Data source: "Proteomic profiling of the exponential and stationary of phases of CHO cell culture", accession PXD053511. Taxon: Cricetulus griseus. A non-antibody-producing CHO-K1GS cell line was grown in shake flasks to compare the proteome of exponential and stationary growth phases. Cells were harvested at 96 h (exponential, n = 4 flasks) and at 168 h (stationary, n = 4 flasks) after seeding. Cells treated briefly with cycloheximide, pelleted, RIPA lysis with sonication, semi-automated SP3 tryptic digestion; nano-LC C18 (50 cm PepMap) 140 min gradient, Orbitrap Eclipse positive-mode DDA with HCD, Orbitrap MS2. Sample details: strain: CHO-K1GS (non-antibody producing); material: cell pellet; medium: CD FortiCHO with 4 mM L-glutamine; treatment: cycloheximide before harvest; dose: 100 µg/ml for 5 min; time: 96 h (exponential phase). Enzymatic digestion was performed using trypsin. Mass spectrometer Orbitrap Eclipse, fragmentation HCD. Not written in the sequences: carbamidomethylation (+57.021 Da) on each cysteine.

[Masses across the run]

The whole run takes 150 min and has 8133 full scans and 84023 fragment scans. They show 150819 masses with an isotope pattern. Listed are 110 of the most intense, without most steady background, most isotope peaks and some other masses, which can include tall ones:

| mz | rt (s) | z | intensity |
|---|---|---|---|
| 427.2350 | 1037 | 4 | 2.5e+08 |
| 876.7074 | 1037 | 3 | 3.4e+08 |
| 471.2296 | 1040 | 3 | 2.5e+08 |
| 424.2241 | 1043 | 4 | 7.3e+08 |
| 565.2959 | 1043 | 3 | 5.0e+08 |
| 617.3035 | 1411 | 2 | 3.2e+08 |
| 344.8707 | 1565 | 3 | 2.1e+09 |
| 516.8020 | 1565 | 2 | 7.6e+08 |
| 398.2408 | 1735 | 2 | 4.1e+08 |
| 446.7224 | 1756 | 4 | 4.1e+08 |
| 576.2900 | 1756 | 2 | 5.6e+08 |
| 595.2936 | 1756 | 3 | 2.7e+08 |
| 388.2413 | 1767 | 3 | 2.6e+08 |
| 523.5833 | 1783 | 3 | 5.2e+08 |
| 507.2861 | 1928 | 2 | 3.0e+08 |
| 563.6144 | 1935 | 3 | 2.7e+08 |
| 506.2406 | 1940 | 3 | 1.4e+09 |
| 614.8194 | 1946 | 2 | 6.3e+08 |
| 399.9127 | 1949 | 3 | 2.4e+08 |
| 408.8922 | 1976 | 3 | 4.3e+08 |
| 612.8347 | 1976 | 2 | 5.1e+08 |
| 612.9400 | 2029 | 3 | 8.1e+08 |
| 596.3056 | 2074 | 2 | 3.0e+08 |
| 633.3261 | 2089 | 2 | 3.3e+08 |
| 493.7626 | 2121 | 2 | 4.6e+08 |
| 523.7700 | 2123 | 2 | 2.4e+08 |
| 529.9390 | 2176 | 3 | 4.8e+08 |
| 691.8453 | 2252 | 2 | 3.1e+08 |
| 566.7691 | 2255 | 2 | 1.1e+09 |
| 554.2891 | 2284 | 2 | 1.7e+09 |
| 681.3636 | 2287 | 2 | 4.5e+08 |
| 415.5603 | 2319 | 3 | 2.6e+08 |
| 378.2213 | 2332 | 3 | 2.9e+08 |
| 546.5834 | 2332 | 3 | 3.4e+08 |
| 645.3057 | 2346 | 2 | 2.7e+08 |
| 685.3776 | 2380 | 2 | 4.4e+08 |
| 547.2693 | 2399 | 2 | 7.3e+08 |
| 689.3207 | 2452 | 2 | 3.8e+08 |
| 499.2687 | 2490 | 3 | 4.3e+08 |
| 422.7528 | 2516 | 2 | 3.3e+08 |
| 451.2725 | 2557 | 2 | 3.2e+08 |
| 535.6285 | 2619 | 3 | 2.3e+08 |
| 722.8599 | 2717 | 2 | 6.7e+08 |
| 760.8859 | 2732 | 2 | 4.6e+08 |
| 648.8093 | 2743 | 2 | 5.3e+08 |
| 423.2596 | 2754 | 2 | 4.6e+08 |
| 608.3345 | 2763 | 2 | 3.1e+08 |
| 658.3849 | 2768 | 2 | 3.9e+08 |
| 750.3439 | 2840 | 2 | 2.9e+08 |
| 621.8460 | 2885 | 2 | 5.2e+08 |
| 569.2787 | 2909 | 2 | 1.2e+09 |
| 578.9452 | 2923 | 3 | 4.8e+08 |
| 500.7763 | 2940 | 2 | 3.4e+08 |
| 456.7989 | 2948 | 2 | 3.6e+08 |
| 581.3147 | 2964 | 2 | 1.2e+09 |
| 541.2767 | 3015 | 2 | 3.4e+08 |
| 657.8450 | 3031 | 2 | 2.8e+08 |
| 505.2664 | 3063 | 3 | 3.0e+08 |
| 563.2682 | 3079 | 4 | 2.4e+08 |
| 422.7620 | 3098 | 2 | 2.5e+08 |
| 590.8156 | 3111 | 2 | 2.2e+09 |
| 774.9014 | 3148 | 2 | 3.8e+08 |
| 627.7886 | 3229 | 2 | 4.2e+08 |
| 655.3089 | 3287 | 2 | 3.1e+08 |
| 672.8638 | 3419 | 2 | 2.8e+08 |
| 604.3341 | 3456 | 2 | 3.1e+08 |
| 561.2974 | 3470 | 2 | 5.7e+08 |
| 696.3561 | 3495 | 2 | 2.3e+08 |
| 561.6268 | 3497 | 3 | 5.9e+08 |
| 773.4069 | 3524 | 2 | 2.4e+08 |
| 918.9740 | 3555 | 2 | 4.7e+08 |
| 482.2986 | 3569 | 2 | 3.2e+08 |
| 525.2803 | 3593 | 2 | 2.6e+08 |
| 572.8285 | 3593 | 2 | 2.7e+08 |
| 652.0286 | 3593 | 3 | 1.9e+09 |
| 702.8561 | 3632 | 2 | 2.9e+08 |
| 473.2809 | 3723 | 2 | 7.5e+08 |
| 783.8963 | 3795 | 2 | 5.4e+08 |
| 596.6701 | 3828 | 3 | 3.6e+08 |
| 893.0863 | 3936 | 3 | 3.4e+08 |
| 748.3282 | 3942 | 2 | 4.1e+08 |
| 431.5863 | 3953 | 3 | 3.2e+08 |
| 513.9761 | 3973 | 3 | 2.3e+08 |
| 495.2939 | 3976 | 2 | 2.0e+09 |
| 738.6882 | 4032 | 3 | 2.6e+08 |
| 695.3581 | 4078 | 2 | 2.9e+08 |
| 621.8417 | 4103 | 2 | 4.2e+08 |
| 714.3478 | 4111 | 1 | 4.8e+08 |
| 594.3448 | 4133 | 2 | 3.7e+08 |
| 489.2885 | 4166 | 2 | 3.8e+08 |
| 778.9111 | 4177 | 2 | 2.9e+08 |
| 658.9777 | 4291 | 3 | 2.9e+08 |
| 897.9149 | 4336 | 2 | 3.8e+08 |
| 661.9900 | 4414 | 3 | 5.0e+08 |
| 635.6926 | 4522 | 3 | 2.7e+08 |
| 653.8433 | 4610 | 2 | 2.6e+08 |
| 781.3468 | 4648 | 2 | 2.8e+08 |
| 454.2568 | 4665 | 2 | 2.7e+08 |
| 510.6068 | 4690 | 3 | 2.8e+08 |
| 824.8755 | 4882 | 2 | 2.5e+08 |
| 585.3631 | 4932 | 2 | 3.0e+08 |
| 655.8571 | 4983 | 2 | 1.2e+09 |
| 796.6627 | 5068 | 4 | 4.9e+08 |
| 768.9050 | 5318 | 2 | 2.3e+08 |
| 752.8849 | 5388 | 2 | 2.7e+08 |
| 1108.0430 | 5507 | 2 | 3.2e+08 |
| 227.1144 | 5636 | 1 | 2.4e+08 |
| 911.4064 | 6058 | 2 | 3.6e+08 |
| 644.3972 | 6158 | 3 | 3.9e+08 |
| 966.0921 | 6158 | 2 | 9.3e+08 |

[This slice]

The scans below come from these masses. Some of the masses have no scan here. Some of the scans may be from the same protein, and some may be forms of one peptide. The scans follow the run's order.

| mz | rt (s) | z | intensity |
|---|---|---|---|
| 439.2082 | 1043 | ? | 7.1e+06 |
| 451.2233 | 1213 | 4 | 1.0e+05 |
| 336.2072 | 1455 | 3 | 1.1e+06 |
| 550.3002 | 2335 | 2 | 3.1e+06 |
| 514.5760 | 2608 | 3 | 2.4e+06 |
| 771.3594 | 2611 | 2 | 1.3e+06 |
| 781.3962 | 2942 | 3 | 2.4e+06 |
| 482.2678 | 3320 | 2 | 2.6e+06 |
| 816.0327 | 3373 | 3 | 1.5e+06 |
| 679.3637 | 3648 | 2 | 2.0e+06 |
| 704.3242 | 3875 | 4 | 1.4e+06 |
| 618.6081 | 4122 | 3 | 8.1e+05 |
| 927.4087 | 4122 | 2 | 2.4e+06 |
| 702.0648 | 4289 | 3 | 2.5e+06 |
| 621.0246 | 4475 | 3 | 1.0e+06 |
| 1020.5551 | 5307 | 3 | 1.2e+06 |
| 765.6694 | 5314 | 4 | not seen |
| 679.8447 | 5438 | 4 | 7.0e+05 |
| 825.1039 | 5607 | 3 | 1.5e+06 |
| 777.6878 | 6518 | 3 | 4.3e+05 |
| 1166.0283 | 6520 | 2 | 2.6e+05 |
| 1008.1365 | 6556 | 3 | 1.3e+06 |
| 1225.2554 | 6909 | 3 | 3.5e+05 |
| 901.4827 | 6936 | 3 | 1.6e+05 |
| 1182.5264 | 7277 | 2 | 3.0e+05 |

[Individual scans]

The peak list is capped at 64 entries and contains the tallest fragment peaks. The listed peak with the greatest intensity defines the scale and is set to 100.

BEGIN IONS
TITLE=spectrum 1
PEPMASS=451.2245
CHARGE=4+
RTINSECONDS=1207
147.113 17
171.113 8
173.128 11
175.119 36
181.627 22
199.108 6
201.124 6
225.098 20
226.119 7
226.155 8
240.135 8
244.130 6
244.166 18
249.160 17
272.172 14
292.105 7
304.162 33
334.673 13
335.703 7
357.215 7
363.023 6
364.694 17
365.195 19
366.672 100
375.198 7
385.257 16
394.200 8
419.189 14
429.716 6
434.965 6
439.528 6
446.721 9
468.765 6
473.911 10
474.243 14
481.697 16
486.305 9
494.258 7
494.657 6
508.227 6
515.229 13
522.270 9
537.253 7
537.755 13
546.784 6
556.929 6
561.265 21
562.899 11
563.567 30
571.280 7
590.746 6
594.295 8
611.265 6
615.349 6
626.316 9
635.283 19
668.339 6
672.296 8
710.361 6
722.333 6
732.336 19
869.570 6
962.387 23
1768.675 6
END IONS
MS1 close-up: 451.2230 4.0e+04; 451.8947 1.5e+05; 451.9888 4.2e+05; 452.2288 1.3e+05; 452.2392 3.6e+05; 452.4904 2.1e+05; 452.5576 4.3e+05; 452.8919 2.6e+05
Matched peaks: 175.119 (y1 +R), 385.257 (y3 +PL), 486.305 (y4 +T), 615.349 (y5 +E), 522.270 (y9++), 394.200 (y10+++ +H), 626.316 (y11++ +A), 710.361 (y13++ +PA), 473.911 (y13+++), 225.098 (b2 +SH), 439.528 (b13+++), 446.721 (precursor-H2O++++), 474.243 (y13+++ isotope)
Top candidate: SHSAPAAHAYGHETPLR [very high]
From: Tensin-1 (A0A8C2MKQ4)

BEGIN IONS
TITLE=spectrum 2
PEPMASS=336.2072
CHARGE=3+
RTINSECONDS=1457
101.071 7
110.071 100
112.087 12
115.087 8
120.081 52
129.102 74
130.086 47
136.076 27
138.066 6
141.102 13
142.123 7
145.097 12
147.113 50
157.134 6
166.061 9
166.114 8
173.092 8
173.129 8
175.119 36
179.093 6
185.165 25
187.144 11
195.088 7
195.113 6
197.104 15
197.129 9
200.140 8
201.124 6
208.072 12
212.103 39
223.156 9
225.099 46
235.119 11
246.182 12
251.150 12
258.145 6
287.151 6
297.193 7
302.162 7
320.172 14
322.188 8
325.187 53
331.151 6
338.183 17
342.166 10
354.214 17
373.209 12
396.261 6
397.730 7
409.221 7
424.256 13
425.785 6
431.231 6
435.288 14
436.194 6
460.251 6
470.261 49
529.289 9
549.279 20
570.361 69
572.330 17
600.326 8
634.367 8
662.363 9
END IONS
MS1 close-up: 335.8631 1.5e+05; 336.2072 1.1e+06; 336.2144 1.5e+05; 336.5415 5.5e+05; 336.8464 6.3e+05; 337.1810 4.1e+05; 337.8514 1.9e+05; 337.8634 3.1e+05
Matched peaks: 147.113 (y1 +K), 246.182 (y2 +V), 570.361 (y5 +PNI), 354.214 (y6++ +H), 397.730 (y7++ +S), 129.102 (y1-H2O), 130.086 (y1-NH3), 185.165 (a2), 320.172 (int(LSH-H2O)), 325.187 (int(PNI)), 338.183 (int(LSH)), 424.256 (int(PNIV)), 436.194 (int(SHPN)), 110.071 (imm H)
Top candidate: VLSHPNIVK [very high]
From: Serine/threonine-protein kinase MARK2 (Mark2, A0A9J7JLH7)

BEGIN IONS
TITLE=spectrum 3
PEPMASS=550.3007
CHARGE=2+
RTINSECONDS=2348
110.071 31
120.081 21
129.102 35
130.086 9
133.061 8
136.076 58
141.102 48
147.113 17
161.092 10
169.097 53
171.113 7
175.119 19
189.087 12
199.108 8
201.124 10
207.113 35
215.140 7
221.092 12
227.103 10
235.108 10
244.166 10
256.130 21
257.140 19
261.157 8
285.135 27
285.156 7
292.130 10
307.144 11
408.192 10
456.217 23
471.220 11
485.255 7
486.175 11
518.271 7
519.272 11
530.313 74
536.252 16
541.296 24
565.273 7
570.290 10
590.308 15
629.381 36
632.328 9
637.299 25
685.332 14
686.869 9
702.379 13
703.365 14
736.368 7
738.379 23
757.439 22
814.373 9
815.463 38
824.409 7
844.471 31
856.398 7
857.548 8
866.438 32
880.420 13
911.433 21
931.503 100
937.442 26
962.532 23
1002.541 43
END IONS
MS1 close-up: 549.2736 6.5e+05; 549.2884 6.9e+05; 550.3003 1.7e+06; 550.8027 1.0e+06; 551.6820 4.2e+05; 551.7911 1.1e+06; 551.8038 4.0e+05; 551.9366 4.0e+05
Matched peaks: 175.119 (y1 +R), 702.379 (y6), 815.463 (y7 +L), 962.532 (y8 +F), 285.135 (b2 +HF), 257.140 (a2), 541.296 (precursor-H2O++), 110.071 (imm H), 120.081 (imm F)
Top candidate: HFLIETSPR [high]
From: Tensin-1 (A0A8C2MKQ4)
Likely also present: SFGASGGYIGGK (2+, m/z 550.77): 147.113 (y1), 235.108 (b2), 261.157 (y3), 292.130 (b3), 738.379 (y8), 866.438 (y10)

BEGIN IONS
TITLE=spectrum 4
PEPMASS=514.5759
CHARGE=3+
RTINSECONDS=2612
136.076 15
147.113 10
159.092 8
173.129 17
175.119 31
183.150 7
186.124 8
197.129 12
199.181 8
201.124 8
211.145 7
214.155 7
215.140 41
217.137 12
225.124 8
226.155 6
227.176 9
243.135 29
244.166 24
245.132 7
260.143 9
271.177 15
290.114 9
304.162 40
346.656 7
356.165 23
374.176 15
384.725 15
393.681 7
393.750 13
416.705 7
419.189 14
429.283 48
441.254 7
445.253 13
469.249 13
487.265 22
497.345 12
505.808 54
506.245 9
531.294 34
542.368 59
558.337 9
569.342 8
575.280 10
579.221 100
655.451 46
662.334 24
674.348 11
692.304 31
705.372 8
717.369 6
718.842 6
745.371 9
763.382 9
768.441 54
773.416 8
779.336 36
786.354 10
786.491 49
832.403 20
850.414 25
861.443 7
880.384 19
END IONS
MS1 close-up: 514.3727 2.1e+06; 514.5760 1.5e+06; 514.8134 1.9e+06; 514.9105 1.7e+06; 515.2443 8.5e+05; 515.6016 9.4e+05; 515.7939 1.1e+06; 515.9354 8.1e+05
Matched peaks: 175.119 (y1 +R), 304.162 (y2 +E), 419.189 (y3 +D), 579.221 (y4 +C), 290.114 (y4++), 692.304 (y5 +I), 346.656 (y5++), 779.336 (y6 +S), 880.384 (y7 +T), 226.155 (b2 +KP), 531.294 (b5 +ASF), 662.334 (b6 +M), 763.382 (b7 +T), 850.414 (b8 +S), 745.371 (b7-H2O), 832.403 (b8-H2O), 416.705 (b8-H2O++)
Top candidate: KPASFMTSICDER [very high]
From: ATP-citrate synthase (Acly, A0A9J7GE25)
Likely also present: ELMLLGKPK (2+, m/z 514.81): 147.113 (y1), 243.135 (b2), 244.166 (y2), 374.176 (b3), 429.283 (y4), 542.368 (y5), 655.451 (y6), 786.491 (y7)

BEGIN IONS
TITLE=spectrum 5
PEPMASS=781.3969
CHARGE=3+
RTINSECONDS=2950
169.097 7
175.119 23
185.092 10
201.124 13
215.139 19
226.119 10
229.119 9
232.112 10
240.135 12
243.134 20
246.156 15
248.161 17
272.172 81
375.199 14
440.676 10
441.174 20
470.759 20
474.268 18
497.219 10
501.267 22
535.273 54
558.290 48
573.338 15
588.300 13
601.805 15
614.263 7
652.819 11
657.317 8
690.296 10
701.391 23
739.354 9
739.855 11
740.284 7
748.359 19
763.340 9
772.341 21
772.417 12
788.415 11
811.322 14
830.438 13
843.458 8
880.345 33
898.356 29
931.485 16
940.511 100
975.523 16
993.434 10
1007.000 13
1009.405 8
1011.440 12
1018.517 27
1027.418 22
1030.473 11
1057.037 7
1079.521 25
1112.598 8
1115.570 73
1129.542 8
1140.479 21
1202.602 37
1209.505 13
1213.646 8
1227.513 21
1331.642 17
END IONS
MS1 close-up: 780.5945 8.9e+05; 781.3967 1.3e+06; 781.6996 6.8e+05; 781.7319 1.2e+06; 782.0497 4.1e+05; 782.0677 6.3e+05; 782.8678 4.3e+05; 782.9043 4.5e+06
Matched peaks: 501.267 (y4), 588.300 (y5 +S), 701.391 (y6 +L), 772.417 (y7 +A), 843.458 (y8 +A), 940.511 (y9 +P), 470.759 (y9++), 1112.598 (y11 +TA), 1213.646 (y12 +T), 690.296 (b6), 1030.473 (b10), 1129.542 (b11 +V), 1331.642 (b13 +TT), 657.317 (b13-H2O++), 240.135 (int(APA))
Top candidate: TDKTDEPVSGVTTAPAALSPQEK [very high]
From: Tensin-1 (A0A8C2MKQ4)

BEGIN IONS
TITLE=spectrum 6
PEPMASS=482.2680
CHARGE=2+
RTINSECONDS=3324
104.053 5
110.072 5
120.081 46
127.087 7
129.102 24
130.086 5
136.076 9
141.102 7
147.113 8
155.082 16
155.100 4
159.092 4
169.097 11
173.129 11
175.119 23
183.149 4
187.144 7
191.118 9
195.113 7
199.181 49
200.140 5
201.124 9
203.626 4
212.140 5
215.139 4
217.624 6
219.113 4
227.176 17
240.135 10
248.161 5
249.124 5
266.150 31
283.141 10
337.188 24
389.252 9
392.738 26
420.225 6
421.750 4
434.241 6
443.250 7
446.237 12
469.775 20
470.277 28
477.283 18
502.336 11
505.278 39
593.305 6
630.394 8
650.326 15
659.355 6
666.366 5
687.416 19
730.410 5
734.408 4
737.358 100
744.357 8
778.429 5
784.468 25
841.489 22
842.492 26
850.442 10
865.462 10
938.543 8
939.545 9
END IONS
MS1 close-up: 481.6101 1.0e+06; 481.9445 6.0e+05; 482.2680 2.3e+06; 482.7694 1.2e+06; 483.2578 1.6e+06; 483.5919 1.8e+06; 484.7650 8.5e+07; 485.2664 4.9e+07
Matched peaks: 175.119 (y1 +R), 446.237 (y4 +GVD), 593.305 (y5 +F), 650.326 (y6 +G), 737.358 (y7 +S), 850.442 (y8 +L), 227.176 (b2 +LL), 199.181 (a2), 120.081 (imm F)
Top candidate: LLSGFGVDR [very high]
From: Tensin-1 (A0A8C2MKQ4)

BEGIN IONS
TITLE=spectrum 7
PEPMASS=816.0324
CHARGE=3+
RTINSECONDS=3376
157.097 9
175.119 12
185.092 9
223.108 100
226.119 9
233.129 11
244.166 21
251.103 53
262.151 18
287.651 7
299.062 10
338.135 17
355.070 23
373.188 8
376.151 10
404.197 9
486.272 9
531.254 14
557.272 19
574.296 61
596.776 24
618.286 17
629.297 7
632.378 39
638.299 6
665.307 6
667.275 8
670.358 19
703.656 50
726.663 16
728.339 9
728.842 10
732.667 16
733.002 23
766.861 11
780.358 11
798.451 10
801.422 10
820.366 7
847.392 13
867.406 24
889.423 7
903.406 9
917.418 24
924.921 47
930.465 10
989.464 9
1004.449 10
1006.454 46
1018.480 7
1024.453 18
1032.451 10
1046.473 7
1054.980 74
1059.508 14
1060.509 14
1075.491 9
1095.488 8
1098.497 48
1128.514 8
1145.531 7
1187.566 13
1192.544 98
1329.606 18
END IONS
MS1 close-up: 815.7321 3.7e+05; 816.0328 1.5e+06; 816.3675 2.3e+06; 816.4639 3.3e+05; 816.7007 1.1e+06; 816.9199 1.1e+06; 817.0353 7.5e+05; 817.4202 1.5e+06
Matched peaks: 244.166 (y2 +PK), 404.197 (y3 +C), 638.299 (y5 +SF), 1024.453 (y9), 1095.488 (y10 +A), 1192.544 (y11 +P), 596.776 (y11++), 1329.606 (y12 +H), 665.307 (y12++), 867.406 (y15++ +YQL), 924.921 (y16++ +D), 1006.454 (y17++ +Y), 1054.980 (y18++ +P), 703.656 (y18+++), 1098.497 (y19++ +S), 732.667 (y19+++), 251.103 (b2 +SY), 338.135 (b3 +S), 1046.473 (y18-NH3++), 223.108 (a2), 157.097 (int(SP-CO)), 185.092 (int(SP)), 226.119 (int(PAG)), 376.151 (int(PYD)), 667.275 (int(PYDYQ)), 780.358 (int(PYDYQL)), 733.002 (y19+++ isotope)
Top candidate: SYSPYDYQLHPAGSNQSFCPK [very high]
From: Tensin-1 (A0A8C2MKQ4)
Likely also present: LAETETGNSEIIQEENIPQSSR (3+, m/z 815.73): 175.119 (y1), 262.151 (y2), 574.296 (y5), 801.422 (y7), 903.406 (b9), 930.465 (y8), 1032.451 (b10), 1059.508 (y9), 1145.531 (b11), 1187.566 (y10)

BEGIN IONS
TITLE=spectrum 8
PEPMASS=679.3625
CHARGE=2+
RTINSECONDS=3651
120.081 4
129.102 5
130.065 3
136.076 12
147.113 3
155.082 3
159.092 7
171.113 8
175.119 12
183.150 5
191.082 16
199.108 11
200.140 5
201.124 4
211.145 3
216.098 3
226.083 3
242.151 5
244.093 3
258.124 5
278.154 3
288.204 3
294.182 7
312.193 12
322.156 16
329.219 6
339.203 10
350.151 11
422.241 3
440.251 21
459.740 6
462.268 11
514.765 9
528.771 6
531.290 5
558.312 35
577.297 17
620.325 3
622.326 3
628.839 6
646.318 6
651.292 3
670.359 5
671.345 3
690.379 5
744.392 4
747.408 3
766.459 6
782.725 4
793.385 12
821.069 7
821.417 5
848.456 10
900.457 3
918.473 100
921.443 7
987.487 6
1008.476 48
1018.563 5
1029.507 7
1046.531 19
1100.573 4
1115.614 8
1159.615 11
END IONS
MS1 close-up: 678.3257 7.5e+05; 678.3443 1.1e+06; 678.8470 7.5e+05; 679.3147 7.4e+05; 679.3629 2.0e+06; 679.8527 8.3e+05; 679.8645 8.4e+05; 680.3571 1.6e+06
Matched peaks: 175.119 (y1 +R), 288.204 (y2 +I), 462.268 (y4 +SS), 577.297 (y5 +D), 690.379 (y6 +L), 821.417 (y7 +M), 918.473 (y8 +P), 459.740 (y8++), 1046.531 (y9 +Q), 1159.615 (y10 +I), 628.839 (y11++ +P), 199.108 (b2 +TP), 312.193 (b3 +I), 440.251 (b4 +Q), 900.457 (y8-H2O), 1029.507 (y9-NH3), 514.765 (y9-H2O++), 620.325 (y11-NH3++), 294.182 (b3-H2O), 422.241 (b4-H2O), 171.113 (a2), 670.359 (precursor-H2O++), 183.150 (int(PI-CO)), 201.124 (int(SI)), 211.145 (int(PI)), 242.151 (int(IQ)), 339.203 (int(PIQ))
Top candidate: TPIQPMLDSSIR [very high]
From: Tensin-1 (A0A8C2MKQ4)

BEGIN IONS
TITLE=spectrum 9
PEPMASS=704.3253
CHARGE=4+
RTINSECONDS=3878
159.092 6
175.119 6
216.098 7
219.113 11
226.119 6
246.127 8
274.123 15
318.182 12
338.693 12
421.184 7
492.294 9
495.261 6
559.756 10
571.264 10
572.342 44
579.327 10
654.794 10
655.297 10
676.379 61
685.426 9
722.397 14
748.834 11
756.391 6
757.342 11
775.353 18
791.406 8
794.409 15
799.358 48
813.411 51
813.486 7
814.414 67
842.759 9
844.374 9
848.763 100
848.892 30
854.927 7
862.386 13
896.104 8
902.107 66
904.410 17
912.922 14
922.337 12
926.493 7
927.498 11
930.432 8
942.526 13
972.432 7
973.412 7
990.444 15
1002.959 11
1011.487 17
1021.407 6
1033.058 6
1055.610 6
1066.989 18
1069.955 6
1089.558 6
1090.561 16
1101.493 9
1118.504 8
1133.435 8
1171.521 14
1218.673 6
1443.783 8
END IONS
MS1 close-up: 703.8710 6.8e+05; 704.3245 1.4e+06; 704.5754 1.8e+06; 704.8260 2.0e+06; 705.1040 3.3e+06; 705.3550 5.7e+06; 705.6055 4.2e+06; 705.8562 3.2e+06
Matched peaks: 175.119 (y1 +R), 492.294 (y4 +GLF), 579.327 (y5 +S), 676.379 (y6 +P), 338.693 (y6++), 791.406 (y7 +D), 1011.487 (y9 +GY), 1171.521 (y10 +C), 654.794 (y11++ +H), 748.834 (y13++ +ST), 799.358 (y14++ +T), 848.892 (y15++ +V), 912.922 (y16++ +Q), 421.184 (b4), 775.353 (b7 +PAW), 862.386 (b8 +S), 990.444 (b9 +Q), 1118.504 (b10 +Q), 559.756 (b10++), 1069.955 (b19++), 904.410 (y16-NH3++), 571.264 (b6-H2O), 757.342 (b7-H2O), 972.432 (b9-H2O), 973.412 (b9-NH3), 318.182 (int(GLF)), 159.092 (imm W), 655.297 (y11++ isotope)
Top candidate: EGPHPAWSQQVTSTHCGYDPSGLFR [very high]
From: Tensin-1 (A0A8C2MKQ4)
Likely also present: LCYNSDHENLKPQYLEQLPSQLK (4+, m/z 705.10): 274.123 (b2), 572.342 (y5), 685.426 (y6), 813.486 (y7), 942.526 (y8), 1055.610 (y9), 1133.435 (b9), 1218.673 (y10), 1443.783 (y12)

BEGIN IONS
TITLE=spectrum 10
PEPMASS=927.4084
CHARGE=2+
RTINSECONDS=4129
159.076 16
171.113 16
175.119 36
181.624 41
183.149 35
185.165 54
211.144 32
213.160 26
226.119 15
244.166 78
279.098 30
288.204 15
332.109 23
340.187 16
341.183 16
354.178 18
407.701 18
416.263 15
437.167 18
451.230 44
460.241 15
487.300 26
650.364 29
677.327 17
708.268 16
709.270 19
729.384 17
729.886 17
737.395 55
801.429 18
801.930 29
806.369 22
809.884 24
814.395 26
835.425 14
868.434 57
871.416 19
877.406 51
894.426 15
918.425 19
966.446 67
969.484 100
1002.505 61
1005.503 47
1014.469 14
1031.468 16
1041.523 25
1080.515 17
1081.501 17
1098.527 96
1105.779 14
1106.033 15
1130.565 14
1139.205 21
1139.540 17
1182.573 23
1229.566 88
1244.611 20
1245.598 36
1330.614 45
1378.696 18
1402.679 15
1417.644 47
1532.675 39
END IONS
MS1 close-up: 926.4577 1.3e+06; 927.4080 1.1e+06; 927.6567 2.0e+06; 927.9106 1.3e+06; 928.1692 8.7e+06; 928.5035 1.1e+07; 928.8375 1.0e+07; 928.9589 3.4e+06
Matched peaks: 175.119 (y1 +R), 288.204 (y2 +I), 416.263 (y3 +Q), 487.300 (y4 +A), 650.364 (y5 +Y), 737.395 (y6 +S), 868.434 (y7 +M), 969.484 (y8 +T), 1098.527 (y9 +E), 1229.566 (y10 +M), 1330.614 (y11 +T), 1417.644 (y12 +S), 1532.675 (y13 +D), 159.076 (b2 +SA), 437.167 (b4 +YD), 1080.515 (y9-H2O), 1081.501 (y9-NH3)
Top candidate: SAYDSTMETMSYAQIR [very high]
From: ATP-citrate synthase (Acly, A0A9J7GE25)
Likely also present: TDDYLDQPCLETINR (2+, m/z 926.93): 332.109 (b3), 1002.505 (y8), 1130.565 (y9), 1245.598 (y10)

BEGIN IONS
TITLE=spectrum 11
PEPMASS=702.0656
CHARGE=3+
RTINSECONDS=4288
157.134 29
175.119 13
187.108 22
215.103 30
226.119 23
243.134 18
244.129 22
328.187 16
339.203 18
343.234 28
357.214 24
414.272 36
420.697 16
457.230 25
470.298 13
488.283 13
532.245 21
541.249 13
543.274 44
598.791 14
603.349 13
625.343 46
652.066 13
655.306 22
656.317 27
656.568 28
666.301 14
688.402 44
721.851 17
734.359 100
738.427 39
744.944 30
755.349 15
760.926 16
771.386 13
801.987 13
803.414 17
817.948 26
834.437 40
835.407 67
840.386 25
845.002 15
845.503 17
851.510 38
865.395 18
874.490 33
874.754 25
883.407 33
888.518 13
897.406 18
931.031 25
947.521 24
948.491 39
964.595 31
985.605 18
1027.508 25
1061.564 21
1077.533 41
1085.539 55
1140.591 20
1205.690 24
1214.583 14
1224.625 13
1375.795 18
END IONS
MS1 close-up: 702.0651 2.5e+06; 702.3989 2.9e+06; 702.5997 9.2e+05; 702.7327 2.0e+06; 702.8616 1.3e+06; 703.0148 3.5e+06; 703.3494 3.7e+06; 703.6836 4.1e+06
Matched peaks: 488.283 (y5), 625.343 (y6 +H), 738.427 (y7 +L), 851.510 (y8 +L), 964.595 (y9 +L), 760.926 (y14++), 817.948 (y15++ +N), 874.490 (y16++ +L), 931.031 (y17++ +L), 244.129 (b2 +DK), 357.214 (b3 +L), 470.298 (b4 +L), 1027.508 (b9), 1140.591 (b10 +I), 226.119 (b2-H2O), 339.203 (b3-H2O)
Top candidate: DKLLNAQDEILLLHQAAAK [very high]
From: Sarcolemmal membrane-associated protein (Slmap, A0A8C2N259)
Likely also present: EGAAHAFAQYNLDQFTPVK (3+, m/z 703.02): 343.234 (y3), 755.349 (b8), 834.437 (y7), 883.407 (b9), 947.521 (y8), 1061.564 (y9), 1224.625 (y10)

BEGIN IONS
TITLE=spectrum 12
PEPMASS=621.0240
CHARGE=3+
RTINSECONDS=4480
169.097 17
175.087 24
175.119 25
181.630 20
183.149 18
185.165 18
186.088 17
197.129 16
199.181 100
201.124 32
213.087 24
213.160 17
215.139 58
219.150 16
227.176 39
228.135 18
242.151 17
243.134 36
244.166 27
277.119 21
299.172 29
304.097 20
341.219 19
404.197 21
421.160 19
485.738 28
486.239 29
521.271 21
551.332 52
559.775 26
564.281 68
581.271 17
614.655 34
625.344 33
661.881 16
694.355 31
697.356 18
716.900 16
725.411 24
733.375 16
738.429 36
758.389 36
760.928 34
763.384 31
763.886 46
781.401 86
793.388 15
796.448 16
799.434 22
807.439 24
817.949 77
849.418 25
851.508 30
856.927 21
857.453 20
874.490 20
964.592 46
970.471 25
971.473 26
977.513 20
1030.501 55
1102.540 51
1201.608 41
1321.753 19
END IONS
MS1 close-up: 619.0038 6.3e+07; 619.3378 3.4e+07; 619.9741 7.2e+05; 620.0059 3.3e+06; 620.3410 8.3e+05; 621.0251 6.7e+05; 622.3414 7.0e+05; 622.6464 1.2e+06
Compared with scan 11, the neutral mass is about 243.12 Da lighter. Recurring here: that scan's y6, y7, y8, y9, y14++, y15++ and y16++. Moved by the same mass: that scan's b4 to 227.176 (b2 here).
Matched peaks: 625.344 (y6), 738.429 (y7 +L), 851.508 (y8 +L), 964.592 (y9 +L), 1321.753 (y12 +DEI), 725.411 (y13++ +Q), 760.928 (y14++ +A), 817.949 (y15++ +N), 874.490 (y16++ +L), 227.176 (b2 +LL), 341.219 (b3 +N), 201.124 (y2-NH3), 716.900 (y13-NH3++), 199.181 (a2), 299.172 (int(LNA))
Top candidate: LLNAQDEILLLHQAAAK [very high]
From: Sarcolemmal membrane-associated protein (Slmap, A0A8C2N259)
Likely also present: IDTHNIIVNQLVFPDPEKPCK (4+, m/z 620.08): 404.197 (y3), 581.271 (b5), 694.355 (b6), 758.389 (y6), 807.439 (b7), 970.471 (y8)

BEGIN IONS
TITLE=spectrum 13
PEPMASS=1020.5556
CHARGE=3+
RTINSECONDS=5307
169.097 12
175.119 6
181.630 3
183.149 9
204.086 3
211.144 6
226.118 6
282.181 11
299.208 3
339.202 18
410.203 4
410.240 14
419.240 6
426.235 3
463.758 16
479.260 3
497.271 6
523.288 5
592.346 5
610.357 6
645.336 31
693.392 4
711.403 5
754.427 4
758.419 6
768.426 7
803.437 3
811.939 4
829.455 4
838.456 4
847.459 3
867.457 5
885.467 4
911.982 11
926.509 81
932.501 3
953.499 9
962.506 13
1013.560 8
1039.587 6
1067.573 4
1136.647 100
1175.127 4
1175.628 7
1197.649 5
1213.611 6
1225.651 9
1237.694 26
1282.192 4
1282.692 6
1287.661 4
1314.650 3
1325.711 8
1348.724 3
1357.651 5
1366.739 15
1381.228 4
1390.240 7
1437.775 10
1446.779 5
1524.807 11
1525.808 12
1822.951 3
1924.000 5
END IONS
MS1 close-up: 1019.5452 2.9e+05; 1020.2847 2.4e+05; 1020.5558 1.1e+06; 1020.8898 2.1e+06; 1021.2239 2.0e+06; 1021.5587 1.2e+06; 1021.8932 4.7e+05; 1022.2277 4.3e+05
Matched peaks: 175.119 (y1 +R), 419.240 (y3 +FP), 645.336 (y5 +PE), 758.419 (y6 +L), 829.455 (y7 +A), 926.509 (y8 +P), 463.758 (y8++), 1039.587 (y9 +I), 1136.647 (y10 +P), 1237.694 (y11 +T), 1366.739 (y12 +E), 1437.775 (y13 +A), 1524.807 (y14 +S), 1175.127 (y22++), 1225.651 (y23++ +T), 1282.192 (y24++ +L), 1325.711 (y25++ +S), 169.097 (b2 +AP), 282.181 (b3 +L), 410.240 (b4 +Q), 497.271 (b5 +S), 610.357 (b6 +L), 711.403 (b7 +T), 885.467 (b9 +SS), 1013.560 (b10 +K), 1197.649 (b12 +PS), 768.426 (b15++ +PQL), 811.939 (b16++ +S), 847.459 (b17++ +A), 1822.951 (b18 +E), 911.982 (b18++), 1924.000 (b19 +T), 962.506 (b19++), 1067.573 (b21++ +PI), 1348.724 (y12-H2O), 1381.228 (y26-NH3++), 479.260 (b5-H2O), 592.346 (b6-H2O), 693.392 (b7-H2O), 867.457 (b9-H2O), 838.456 (b17-H2O++), 953.499 (b19-H2O++), 183.149 (int(PL-CO)), 211.144 (int(PL)), 226.118 (int(PQ)), 339.202 (int(PLQ)), 410.203 (int(PSPQ)), 426.235 (int(PLQS)), 523.288 (int(PSPQL)), 1175.628 (y22++ isotope), 1282.692 (y24++ isotope), 1525.808 (y14 isotope)
Top candidate: APLQSLTSSKPSPQLSAETPIPALPEFPR [high]
From: Tensin-1 (A0A8C2MKQ4)

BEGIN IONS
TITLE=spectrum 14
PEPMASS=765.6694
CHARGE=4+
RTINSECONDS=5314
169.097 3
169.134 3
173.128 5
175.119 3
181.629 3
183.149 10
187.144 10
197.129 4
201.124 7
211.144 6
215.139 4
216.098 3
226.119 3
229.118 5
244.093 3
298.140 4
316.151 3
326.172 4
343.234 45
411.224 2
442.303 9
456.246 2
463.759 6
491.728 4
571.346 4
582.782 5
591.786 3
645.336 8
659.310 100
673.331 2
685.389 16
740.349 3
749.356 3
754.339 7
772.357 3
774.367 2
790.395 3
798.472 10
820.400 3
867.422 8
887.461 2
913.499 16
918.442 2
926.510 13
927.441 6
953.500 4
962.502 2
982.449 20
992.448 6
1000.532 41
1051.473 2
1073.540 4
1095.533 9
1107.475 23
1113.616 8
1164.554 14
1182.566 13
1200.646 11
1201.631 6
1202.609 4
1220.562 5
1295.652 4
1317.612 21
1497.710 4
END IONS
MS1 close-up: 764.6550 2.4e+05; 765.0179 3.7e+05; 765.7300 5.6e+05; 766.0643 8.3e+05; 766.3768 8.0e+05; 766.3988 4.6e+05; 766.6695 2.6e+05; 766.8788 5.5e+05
The same neutral mass as scan 13, in a different charge state and at about the same time. The peaks in common include scan 13's b2, b19++, y1, y5, y8 and y8++.
Matched peaks: 175.119 (y1 +R), 645.336 (y5), 926.510 (y8 +PAL), 463.759 (y8++), 169.097 (b2 +AP), 962.502 (b19++), 953.500 (b19-H2O++)
Top candidate: APLQSLTSSKPSPQLSAETPIPALPEFPR [low]
From: Tensin-1 (A0A8C2MKQ4), if the peptide is right

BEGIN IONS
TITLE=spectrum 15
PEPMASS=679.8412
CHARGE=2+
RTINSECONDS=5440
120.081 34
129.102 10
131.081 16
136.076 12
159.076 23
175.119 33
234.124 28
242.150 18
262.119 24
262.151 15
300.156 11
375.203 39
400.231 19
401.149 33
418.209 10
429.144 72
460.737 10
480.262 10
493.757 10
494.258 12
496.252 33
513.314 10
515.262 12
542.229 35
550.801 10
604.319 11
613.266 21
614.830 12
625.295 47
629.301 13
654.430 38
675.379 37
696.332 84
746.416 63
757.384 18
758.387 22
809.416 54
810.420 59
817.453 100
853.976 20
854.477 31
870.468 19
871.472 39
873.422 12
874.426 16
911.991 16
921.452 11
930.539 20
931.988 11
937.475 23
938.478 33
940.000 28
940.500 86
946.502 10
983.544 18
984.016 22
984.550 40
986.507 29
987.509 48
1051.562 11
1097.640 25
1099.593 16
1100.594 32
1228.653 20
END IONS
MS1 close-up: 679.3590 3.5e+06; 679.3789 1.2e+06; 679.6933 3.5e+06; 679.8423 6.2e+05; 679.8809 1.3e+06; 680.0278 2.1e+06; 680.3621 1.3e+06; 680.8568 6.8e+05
Matched peaks: no assignments
Top candidate: unassigned

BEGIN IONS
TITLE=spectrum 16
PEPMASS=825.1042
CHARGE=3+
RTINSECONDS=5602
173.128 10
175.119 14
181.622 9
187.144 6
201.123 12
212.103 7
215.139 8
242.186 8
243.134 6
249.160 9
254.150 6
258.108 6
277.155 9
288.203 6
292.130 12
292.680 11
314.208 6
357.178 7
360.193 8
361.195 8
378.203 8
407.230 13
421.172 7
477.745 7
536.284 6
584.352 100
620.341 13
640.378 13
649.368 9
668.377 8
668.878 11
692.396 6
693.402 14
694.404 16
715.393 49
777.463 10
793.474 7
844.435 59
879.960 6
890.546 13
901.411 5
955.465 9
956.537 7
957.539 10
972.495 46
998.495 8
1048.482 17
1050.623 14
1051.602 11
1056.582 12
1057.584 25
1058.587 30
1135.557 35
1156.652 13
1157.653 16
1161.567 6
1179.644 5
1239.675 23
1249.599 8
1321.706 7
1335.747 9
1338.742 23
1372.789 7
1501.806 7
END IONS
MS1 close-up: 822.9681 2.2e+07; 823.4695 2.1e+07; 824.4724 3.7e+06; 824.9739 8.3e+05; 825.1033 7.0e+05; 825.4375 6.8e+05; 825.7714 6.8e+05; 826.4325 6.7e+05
Matched peaks: 175.119 (y1 +R), 288.203 (y2 +L), 584.352 (y5 +PAQ), 292.680 (y5++), 715.393 (y6 +M), 844.435 (y7 +E), 972.495 (y8 +Q), 1135.557 (y9 +Y), 242.186 (b2 +LK), 777.463 (b7), 890.546 (b8 +L), 1239.675 (b11 +FSD), 620.341 (b11++), 1338.742 (b12 +V), 1501.806 (b13 +Y), 879.960 (b15++ +QE), 955.465 (y8-NH3), 477.745 (y8-H2O++), 1321.706 (b12-NH3), 212.103 (int(PN)), 258.108 (int(QE)), 292.130 (int(YQ)), 421.172 (int(YQE)), 536.284 (int(PNPNL)), 649.368 (int(PNPNLL))
Top candidate: LKPNPNLLFSDVYQEMPAQLR [very high]
From: 2-oxoisovalerate dehydrogenase subunit alpha (Bckdha, A0A8C2MH58)

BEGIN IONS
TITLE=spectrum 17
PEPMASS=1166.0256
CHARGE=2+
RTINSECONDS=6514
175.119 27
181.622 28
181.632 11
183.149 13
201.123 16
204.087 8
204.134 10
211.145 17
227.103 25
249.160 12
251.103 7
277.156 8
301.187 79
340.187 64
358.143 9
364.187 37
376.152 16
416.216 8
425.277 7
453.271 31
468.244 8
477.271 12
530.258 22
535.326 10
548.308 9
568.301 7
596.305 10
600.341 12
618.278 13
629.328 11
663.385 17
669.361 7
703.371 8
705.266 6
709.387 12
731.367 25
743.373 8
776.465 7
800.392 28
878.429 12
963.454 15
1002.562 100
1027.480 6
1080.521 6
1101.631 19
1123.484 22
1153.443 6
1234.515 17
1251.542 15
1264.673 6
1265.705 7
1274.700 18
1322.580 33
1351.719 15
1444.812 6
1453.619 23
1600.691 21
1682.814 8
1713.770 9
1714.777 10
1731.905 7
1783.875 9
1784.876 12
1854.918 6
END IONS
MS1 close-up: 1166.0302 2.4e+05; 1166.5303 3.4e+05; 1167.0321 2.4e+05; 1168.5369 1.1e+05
Matched peaks: 204.134 (y2 +GK), 301.187 (y3 +P), 416.216 (y4 +D), 530.258 (y5 +N), 629.328 (y6 +V), 743.373 (y7 +N), 800.392 (y8 +G), 963.454 (y9 +Y), 1123.484 (y10 +C), 1251.542 (y11 +Q), 1322.580 (y12 +A), 1453.619 (y13 +M), 1600.691 (y14 +F), 1713.770 (y15 +L), 376.152 (b3 +DYP), 618.278 (b5 +LE), 731.367 (b6 +L), 878.429 (b7 +F), 1234.515 (y11-NH3), 358.143 (b3-H2O), 251.103 (a2), 703.371 (a6), 340.187 (int(PLE)), 453.271 (int(PLEL)), 600.341 (int(PLELF)), 1714.777 (y15 isotope)
Top candidate: DYPLELFMAQCYGNVNDPGK [very high]
From: 2-oxoisovalerate dehydrogenase subunit alpha (Bckdha, A0A8C2MH58)
Likely also present: SIYIATDSESYVPEIQQLFK (2+, m/z 1166.10): 201.123 (b2), 364.187 (b3), 477.271 (b4), 535.326 (y4), 548.308 (b5), 663.385 (y5), 776.465 (y6), 1002.562 (y8), 1101.631 (y9), 1783.875 (y15), 1854.918 (y16)

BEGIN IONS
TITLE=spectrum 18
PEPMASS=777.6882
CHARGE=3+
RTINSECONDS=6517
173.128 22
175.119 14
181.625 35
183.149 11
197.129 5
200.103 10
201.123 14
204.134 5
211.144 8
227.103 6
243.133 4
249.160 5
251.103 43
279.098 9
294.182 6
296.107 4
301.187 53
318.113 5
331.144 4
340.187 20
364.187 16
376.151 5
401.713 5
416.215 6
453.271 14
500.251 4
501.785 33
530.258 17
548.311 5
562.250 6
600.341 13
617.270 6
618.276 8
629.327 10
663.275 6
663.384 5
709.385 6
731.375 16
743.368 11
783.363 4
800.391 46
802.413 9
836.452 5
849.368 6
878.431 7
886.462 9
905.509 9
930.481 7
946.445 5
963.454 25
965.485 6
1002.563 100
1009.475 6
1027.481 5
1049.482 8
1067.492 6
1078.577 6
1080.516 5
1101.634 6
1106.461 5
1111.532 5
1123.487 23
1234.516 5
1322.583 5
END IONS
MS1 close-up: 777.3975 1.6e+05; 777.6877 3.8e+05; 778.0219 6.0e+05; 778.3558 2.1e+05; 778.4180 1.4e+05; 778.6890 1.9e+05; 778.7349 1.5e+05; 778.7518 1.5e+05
The same neutral mass as scan 17, in a different charge state and at about the same time. The peaks in common include that scan's y4, y5, y6, y7, y8, y9, y10 and y12.
Matched peaks: 204.134 (y2 +GK), 301.187 (y3 +P), 416.215 (y4 +D), 530.258 (y5 +N), 629.327 (y6 +V), 743.368 (y7 +N), 800.391 (y8 +G), 963.454 (y9 +Y), 1123.487 (y10 +C), 562.250 (y10++), 1322.583 (y12 +AQ), 279.098 (b2 +DY), 376.151 (b3 +P), 618.276 (b5 +LE), 878.431 (b7 +LF), 1009.475 (b8 +M), 1080.516 (b9 +A), 783.363 (y8-NH3), 1106.461 (y10-NH3), 1234.516 (y11-NH3), 617.270 (y11-H2O++), 251.103 (a2), 183.149 (int(PL-CO)), 200.103 (int(AQ)), 211.144 (int(PL)), 243.133 (int(LE)), 331.144 (int(MAQ)), 340.187 (int(PLE)), 453.271 (int(PLEL)), 600.341 (int(PLELF))
Top candidate: DYPLELFMAQCYGNVNDPGK [very high]
From: 2-oxoisovalerate dehydrogenase subunit alpha (Bckdha, A0A8C2MH58)
Likely also present: SIYIATDSESYVPEIQQLFK (3+, m/z 777.73): 201.123 (b2), 294.182 (y2), 364.187 (b3), 548.311 (b5), 663.384 (y5), 905.509 (y7), 1002.563 (y8), 1067.492 (b10), 1101.634 (y9)

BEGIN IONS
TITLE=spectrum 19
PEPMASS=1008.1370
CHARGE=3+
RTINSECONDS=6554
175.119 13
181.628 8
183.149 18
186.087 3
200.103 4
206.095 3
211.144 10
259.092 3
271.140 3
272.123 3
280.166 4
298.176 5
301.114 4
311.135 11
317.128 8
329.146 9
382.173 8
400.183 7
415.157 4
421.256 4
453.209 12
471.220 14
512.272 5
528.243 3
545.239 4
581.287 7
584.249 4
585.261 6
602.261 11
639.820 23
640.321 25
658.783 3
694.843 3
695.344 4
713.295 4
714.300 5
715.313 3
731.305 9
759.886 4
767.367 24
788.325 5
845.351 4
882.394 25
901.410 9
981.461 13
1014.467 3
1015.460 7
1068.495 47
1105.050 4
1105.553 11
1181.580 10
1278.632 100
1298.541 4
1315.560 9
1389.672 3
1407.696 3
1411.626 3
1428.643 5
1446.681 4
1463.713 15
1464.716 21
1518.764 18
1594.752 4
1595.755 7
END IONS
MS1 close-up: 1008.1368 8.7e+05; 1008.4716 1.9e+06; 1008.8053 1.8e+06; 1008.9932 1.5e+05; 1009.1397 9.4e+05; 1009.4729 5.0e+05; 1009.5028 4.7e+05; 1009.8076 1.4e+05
Matched peaks: 175.119 (y1 +R), 421.256 (y3 +FV), 581.287 (y4 +C), 767.367 (y5 +W), 882.394 (y6 +D), 981.461 (y7 +V), 1068.495 (y8 +S), 1181.580 (y9 +I), 1278.632 (y10 +P), 639.820 (y10++), 1463.713 (y12 +GQ), 1594.752 (y13 +M), 329.146 (b3 +EAQ), 400.183 (b4 +A), 471.220 (b5 +A), 602.261 (b6 +M), 731.305 (b7 +E), 788.325 (b8 +G), 901.410 (b9 +L), 1015.460 (b10 +N), 1315.560 (b13 +GQD), 1428.643 (b14 +L), 1389.672 (y11-NH3), 694.843 (y11-H2O++), 1446.681 (y12-NH3), 311.135 (b3-H2O), 382.173 (b4-H2O), 453.209 (b5-H2O), 584.249 (b6-H2O), 713.295 (b7-H2O), 1298.541 (b13-NH3), 1411.626 (b14-NH3), 183.149 (int(PI-CO)), 186.087 (int(GQ)), 200.103 (int(AQ)), 211.144 (int(PI)), 271.140 (int(AQA)), 280.166 (int(PIS-H2O)), 298.176 (int(PIS)), 301.114 (int(GQD)), 317.128 (int(MGQ)), 415.157 (int(NGQD)), 512.272 (int(PISVD)), 640.321 (y10++ isotope), 695.344 (y11-H2O++ isotope), 1464.716 (y12 isotope), 1595.755 (y13 isotope)
Top candidate: EAQAAMEGLNGQDLMGQPISVDWCFVR [very high]
From: RNA-binding protein 8A (Rbm8a, A0A8C2LFX9)

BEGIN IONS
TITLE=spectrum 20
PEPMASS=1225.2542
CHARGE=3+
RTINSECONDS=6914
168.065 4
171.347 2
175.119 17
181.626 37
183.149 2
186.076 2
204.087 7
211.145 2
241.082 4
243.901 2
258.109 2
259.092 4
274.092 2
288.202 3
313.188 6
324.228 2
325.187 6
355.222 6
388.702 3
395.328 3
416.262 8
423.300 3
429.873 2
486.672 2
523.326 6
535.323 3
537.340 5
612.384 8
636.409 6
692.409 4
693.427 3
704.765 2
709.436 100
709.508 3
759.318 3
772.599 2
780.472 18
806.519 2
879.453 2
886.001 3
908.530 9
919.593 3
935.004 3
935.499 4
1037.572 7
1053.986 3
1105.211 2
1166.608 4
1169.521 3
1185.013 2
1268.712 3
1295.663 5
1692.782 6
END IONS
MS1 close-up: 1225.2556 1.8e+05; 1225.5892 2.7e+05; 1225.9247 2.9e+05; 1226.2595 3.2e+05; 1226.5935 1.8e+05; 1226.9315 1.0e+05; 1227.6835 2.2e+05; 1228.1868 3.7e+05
Matched peaks: 175.119 (y1 +R), 288.202 (y2 +L), 416.262 (y3 +Q), 612.384 (y5 +PV), 709.436 (y6 +P), 355.222 (y6++), 780.472 (y7 +A), 908.530 (y8 +Q), 1037.572 (y9 +E), 1166.608 (y10 +E), 1295.663 (y11 +E), 313.188 (b3 +VVN), 523.326 (b5 +PL), 636.409 (b6 +I), 693.427 (b7 +G), 806.519 (b8 +L), 919.593 (b9 +L), 1268.712 (b12 +GEY), 692.409 (y6-NH3), 183.149 (int(PL-CO)), 211.145 (int(PL)), 241.082 (int(EE-H2O)), 258.109 (int(EQ)), 259.092 (int(EE)), 324.228 (int(PLI)), 325.187 (int(NPL)), 535.323 (int(PPVQL))
Top candidate: VVNPLIGLLGEYGGDSDYEEEEEEEQAPPVQLR [very high]
From: RNA-binding protein 10 (I79_006633, G3H8D3)

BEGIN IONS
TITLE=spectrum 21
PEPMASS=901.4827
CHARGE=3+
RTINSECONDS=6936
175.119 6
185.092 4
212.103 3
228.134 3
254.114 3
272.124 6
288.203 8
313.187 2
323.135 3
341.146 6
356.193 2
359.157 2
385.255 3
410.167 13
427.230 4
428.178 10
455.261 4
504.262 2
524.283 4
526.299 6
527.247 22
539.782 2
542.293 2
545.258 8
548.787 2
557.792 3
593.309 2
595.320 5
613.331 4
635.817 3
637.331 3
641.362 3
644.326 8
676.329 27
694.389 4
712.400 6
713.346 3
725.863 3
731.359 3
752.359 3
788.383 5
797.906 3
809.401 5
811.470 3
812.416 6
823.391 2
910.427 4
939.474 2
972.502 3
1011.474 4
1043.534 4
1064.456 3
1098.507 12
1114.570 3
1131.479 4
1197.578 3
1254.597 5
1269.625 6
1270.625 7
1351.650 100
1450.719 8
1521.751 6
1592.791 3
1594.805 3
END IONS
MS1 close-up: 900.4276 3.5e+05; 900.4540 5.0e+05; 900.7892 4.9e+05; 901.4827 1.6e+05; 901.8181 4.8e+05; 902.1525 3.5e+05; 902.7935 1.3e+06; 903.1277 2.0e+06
Matched peaks: 175.119 (y1 +R), 288.203 (y2 +L), 385.255 (y3 +P), 1043.534 (y8), 1269.625 (y10 +PE), 939.474 (y7-NH3), 1270.625 (y10 isotope)
Top candidate: ALSNTLLLPWPNLPESEQQWPLR [low] or PRTAEGLNCTFVLEMVNNIRVLR [very low]
From: Exportin-6 (Xpo6, A0A8C2M0R9), if the peptide is right

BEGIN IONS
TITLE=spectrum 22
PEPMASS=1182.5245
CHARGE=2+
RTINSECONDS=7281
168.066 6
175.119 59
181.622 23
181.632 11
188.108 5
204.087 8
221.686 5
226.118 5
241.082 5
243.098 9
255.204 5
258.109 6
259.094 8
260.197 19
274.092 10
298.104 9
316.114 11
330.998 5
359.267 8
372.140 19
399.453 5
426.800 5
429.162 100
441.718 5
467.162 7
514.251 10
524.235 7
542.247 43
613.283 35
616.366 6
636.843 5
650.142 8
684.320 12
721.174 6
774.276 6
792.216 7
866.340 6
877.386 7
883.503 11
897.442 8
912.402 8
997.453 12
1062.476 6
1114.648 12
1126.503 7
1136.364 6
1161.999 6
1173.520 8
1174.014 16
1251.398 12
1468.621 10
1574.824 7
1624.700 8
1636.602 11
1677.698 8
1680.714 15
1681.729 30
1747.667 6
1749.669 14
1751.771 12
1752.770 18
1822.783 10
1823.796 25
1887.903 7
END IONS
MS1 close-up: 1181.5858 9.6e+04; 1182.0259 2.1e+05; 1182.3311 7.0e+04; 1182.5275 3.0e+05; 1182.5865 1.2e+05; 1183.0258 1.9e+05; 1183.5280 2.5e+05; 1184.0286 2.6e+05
Matched peaks: no assignments
Top candidate: unknown

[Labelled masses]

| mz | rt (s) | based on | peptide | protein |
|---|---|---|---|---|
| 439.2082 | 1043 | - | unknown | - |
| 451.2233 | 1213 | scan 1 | SHSAPAAHAYGHETPLR | Tensin-1 (A0A8C2MKQ4) |
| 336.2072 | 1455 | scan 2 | VLSHPNIVK | Mark2 |
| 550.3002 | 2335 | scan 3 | HFLIETSPR | Tensin-1 (A0A8C2MKQ4) |
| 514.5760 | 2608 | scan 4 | KPASFMTSICDER | Acly |
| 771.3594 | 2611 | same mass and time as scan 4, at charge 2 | KPASFMTSICDER | Acly |
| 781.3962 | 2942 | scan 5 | TDKTDEPVSGVTTAPAALSPQEK | Tensin-1 (A0A8C2MKQ4) |
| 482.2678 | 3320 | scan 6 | LLSGFGVDR | Tensin-1 (A0A8C2MKQ4) |
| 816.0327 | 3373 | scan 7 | SYSPYDYQLHPAGSNQSFCPK | Tensin-1 (A0A8C2MKQ4) |
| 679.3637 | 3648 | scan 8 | TPIQPMLDSSIR | Tensin-1 (A0A8C2MKQ4) |
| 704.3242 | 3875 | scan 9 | EGPHPAWSQQVTSTHCGYDPSGLFR | Tensin-1 (A0A8C2MKQ4) |
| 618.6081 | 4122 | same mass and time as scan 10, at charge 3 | SAYDSTMETMSYAQIR | Acly |
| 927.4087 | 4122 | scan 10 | SAYDSTMETMSYAQIR | Acly |
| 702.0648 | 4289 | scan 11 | DKLLNAQDEILLLHQAAAK | Slmap |
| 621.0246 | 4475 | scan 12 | LLNAQDEILLLHQAAAK | Slmap |
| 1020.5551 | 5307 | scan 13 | APLQSLTSSKPSPQLSAETPIPALPEFPR | Tensin-1 (A0A8C2MKQ4) |
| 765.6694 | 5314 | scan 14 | APLQSLTSSKPSPQLSAETPIPALPEFPR (uncertain) | Tensin-1 (A0A8C2MKQ4), if the peptide is right |
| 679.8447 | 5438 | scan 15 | unknown | - |
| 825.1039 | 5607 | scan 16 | LKPNPNLLFSDVYQEMPAQLR | Bckdha |
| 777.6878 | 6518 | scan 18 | DYPLELFMAQCYGNVNDPGK | Bckdha |
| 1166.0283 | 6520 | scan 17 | DYPLELFMAQCYGNVNDPGK | Bckdha |
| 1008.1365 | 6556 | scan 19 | EAQAAMEGLNGQDLMGQPISVDWCFVR | Rbm8a |
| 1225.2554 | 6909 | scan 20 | VVNPLIGLLGEYGGDSDYEEEEEEEQAPPVQLR | RNA-binding protein 10 (G3H8D3) |
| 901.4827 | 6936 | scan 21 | ALSNTLLLPWPNLPESEQQWPLR (uncertain) | Xpo6, if the peptide is right |
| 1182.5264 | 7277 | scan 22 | unknown | - |

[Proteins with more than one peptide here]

- Scans 1, 3, 5, 6, 7, 8, 9 and 13: 8 peptides of Tensin-1 (A0A8C2MKQ4). These scans cover residues 584-606, 612-620, 763-787, 834-862, 948-968, 1199-1215, 1258-1269 and 1679-1687 of its 1888 residues. Scan 14 may belong here too.
- Scans 4 and 10: 2 peptides of ATP-citrate synthase (Acly, A0A9J7GE25). These scans cover residues 577-592 and 836-848 of its 1101 residues.
- Scans 11 and 12: 2 peptides of Sarcolemmal membrane-associated protein (Slmap, A0A8C2N259). These scans cover residues 592-610 of its 845 residues.
- Scans 16, 17 and 18: 2 peptides of 2-oxoisovalerate dehydrogenase subunit alpha (Bckdha, A0A8C2MH58). These scans cover residues 161-180 and 394-414 of its 438 residues.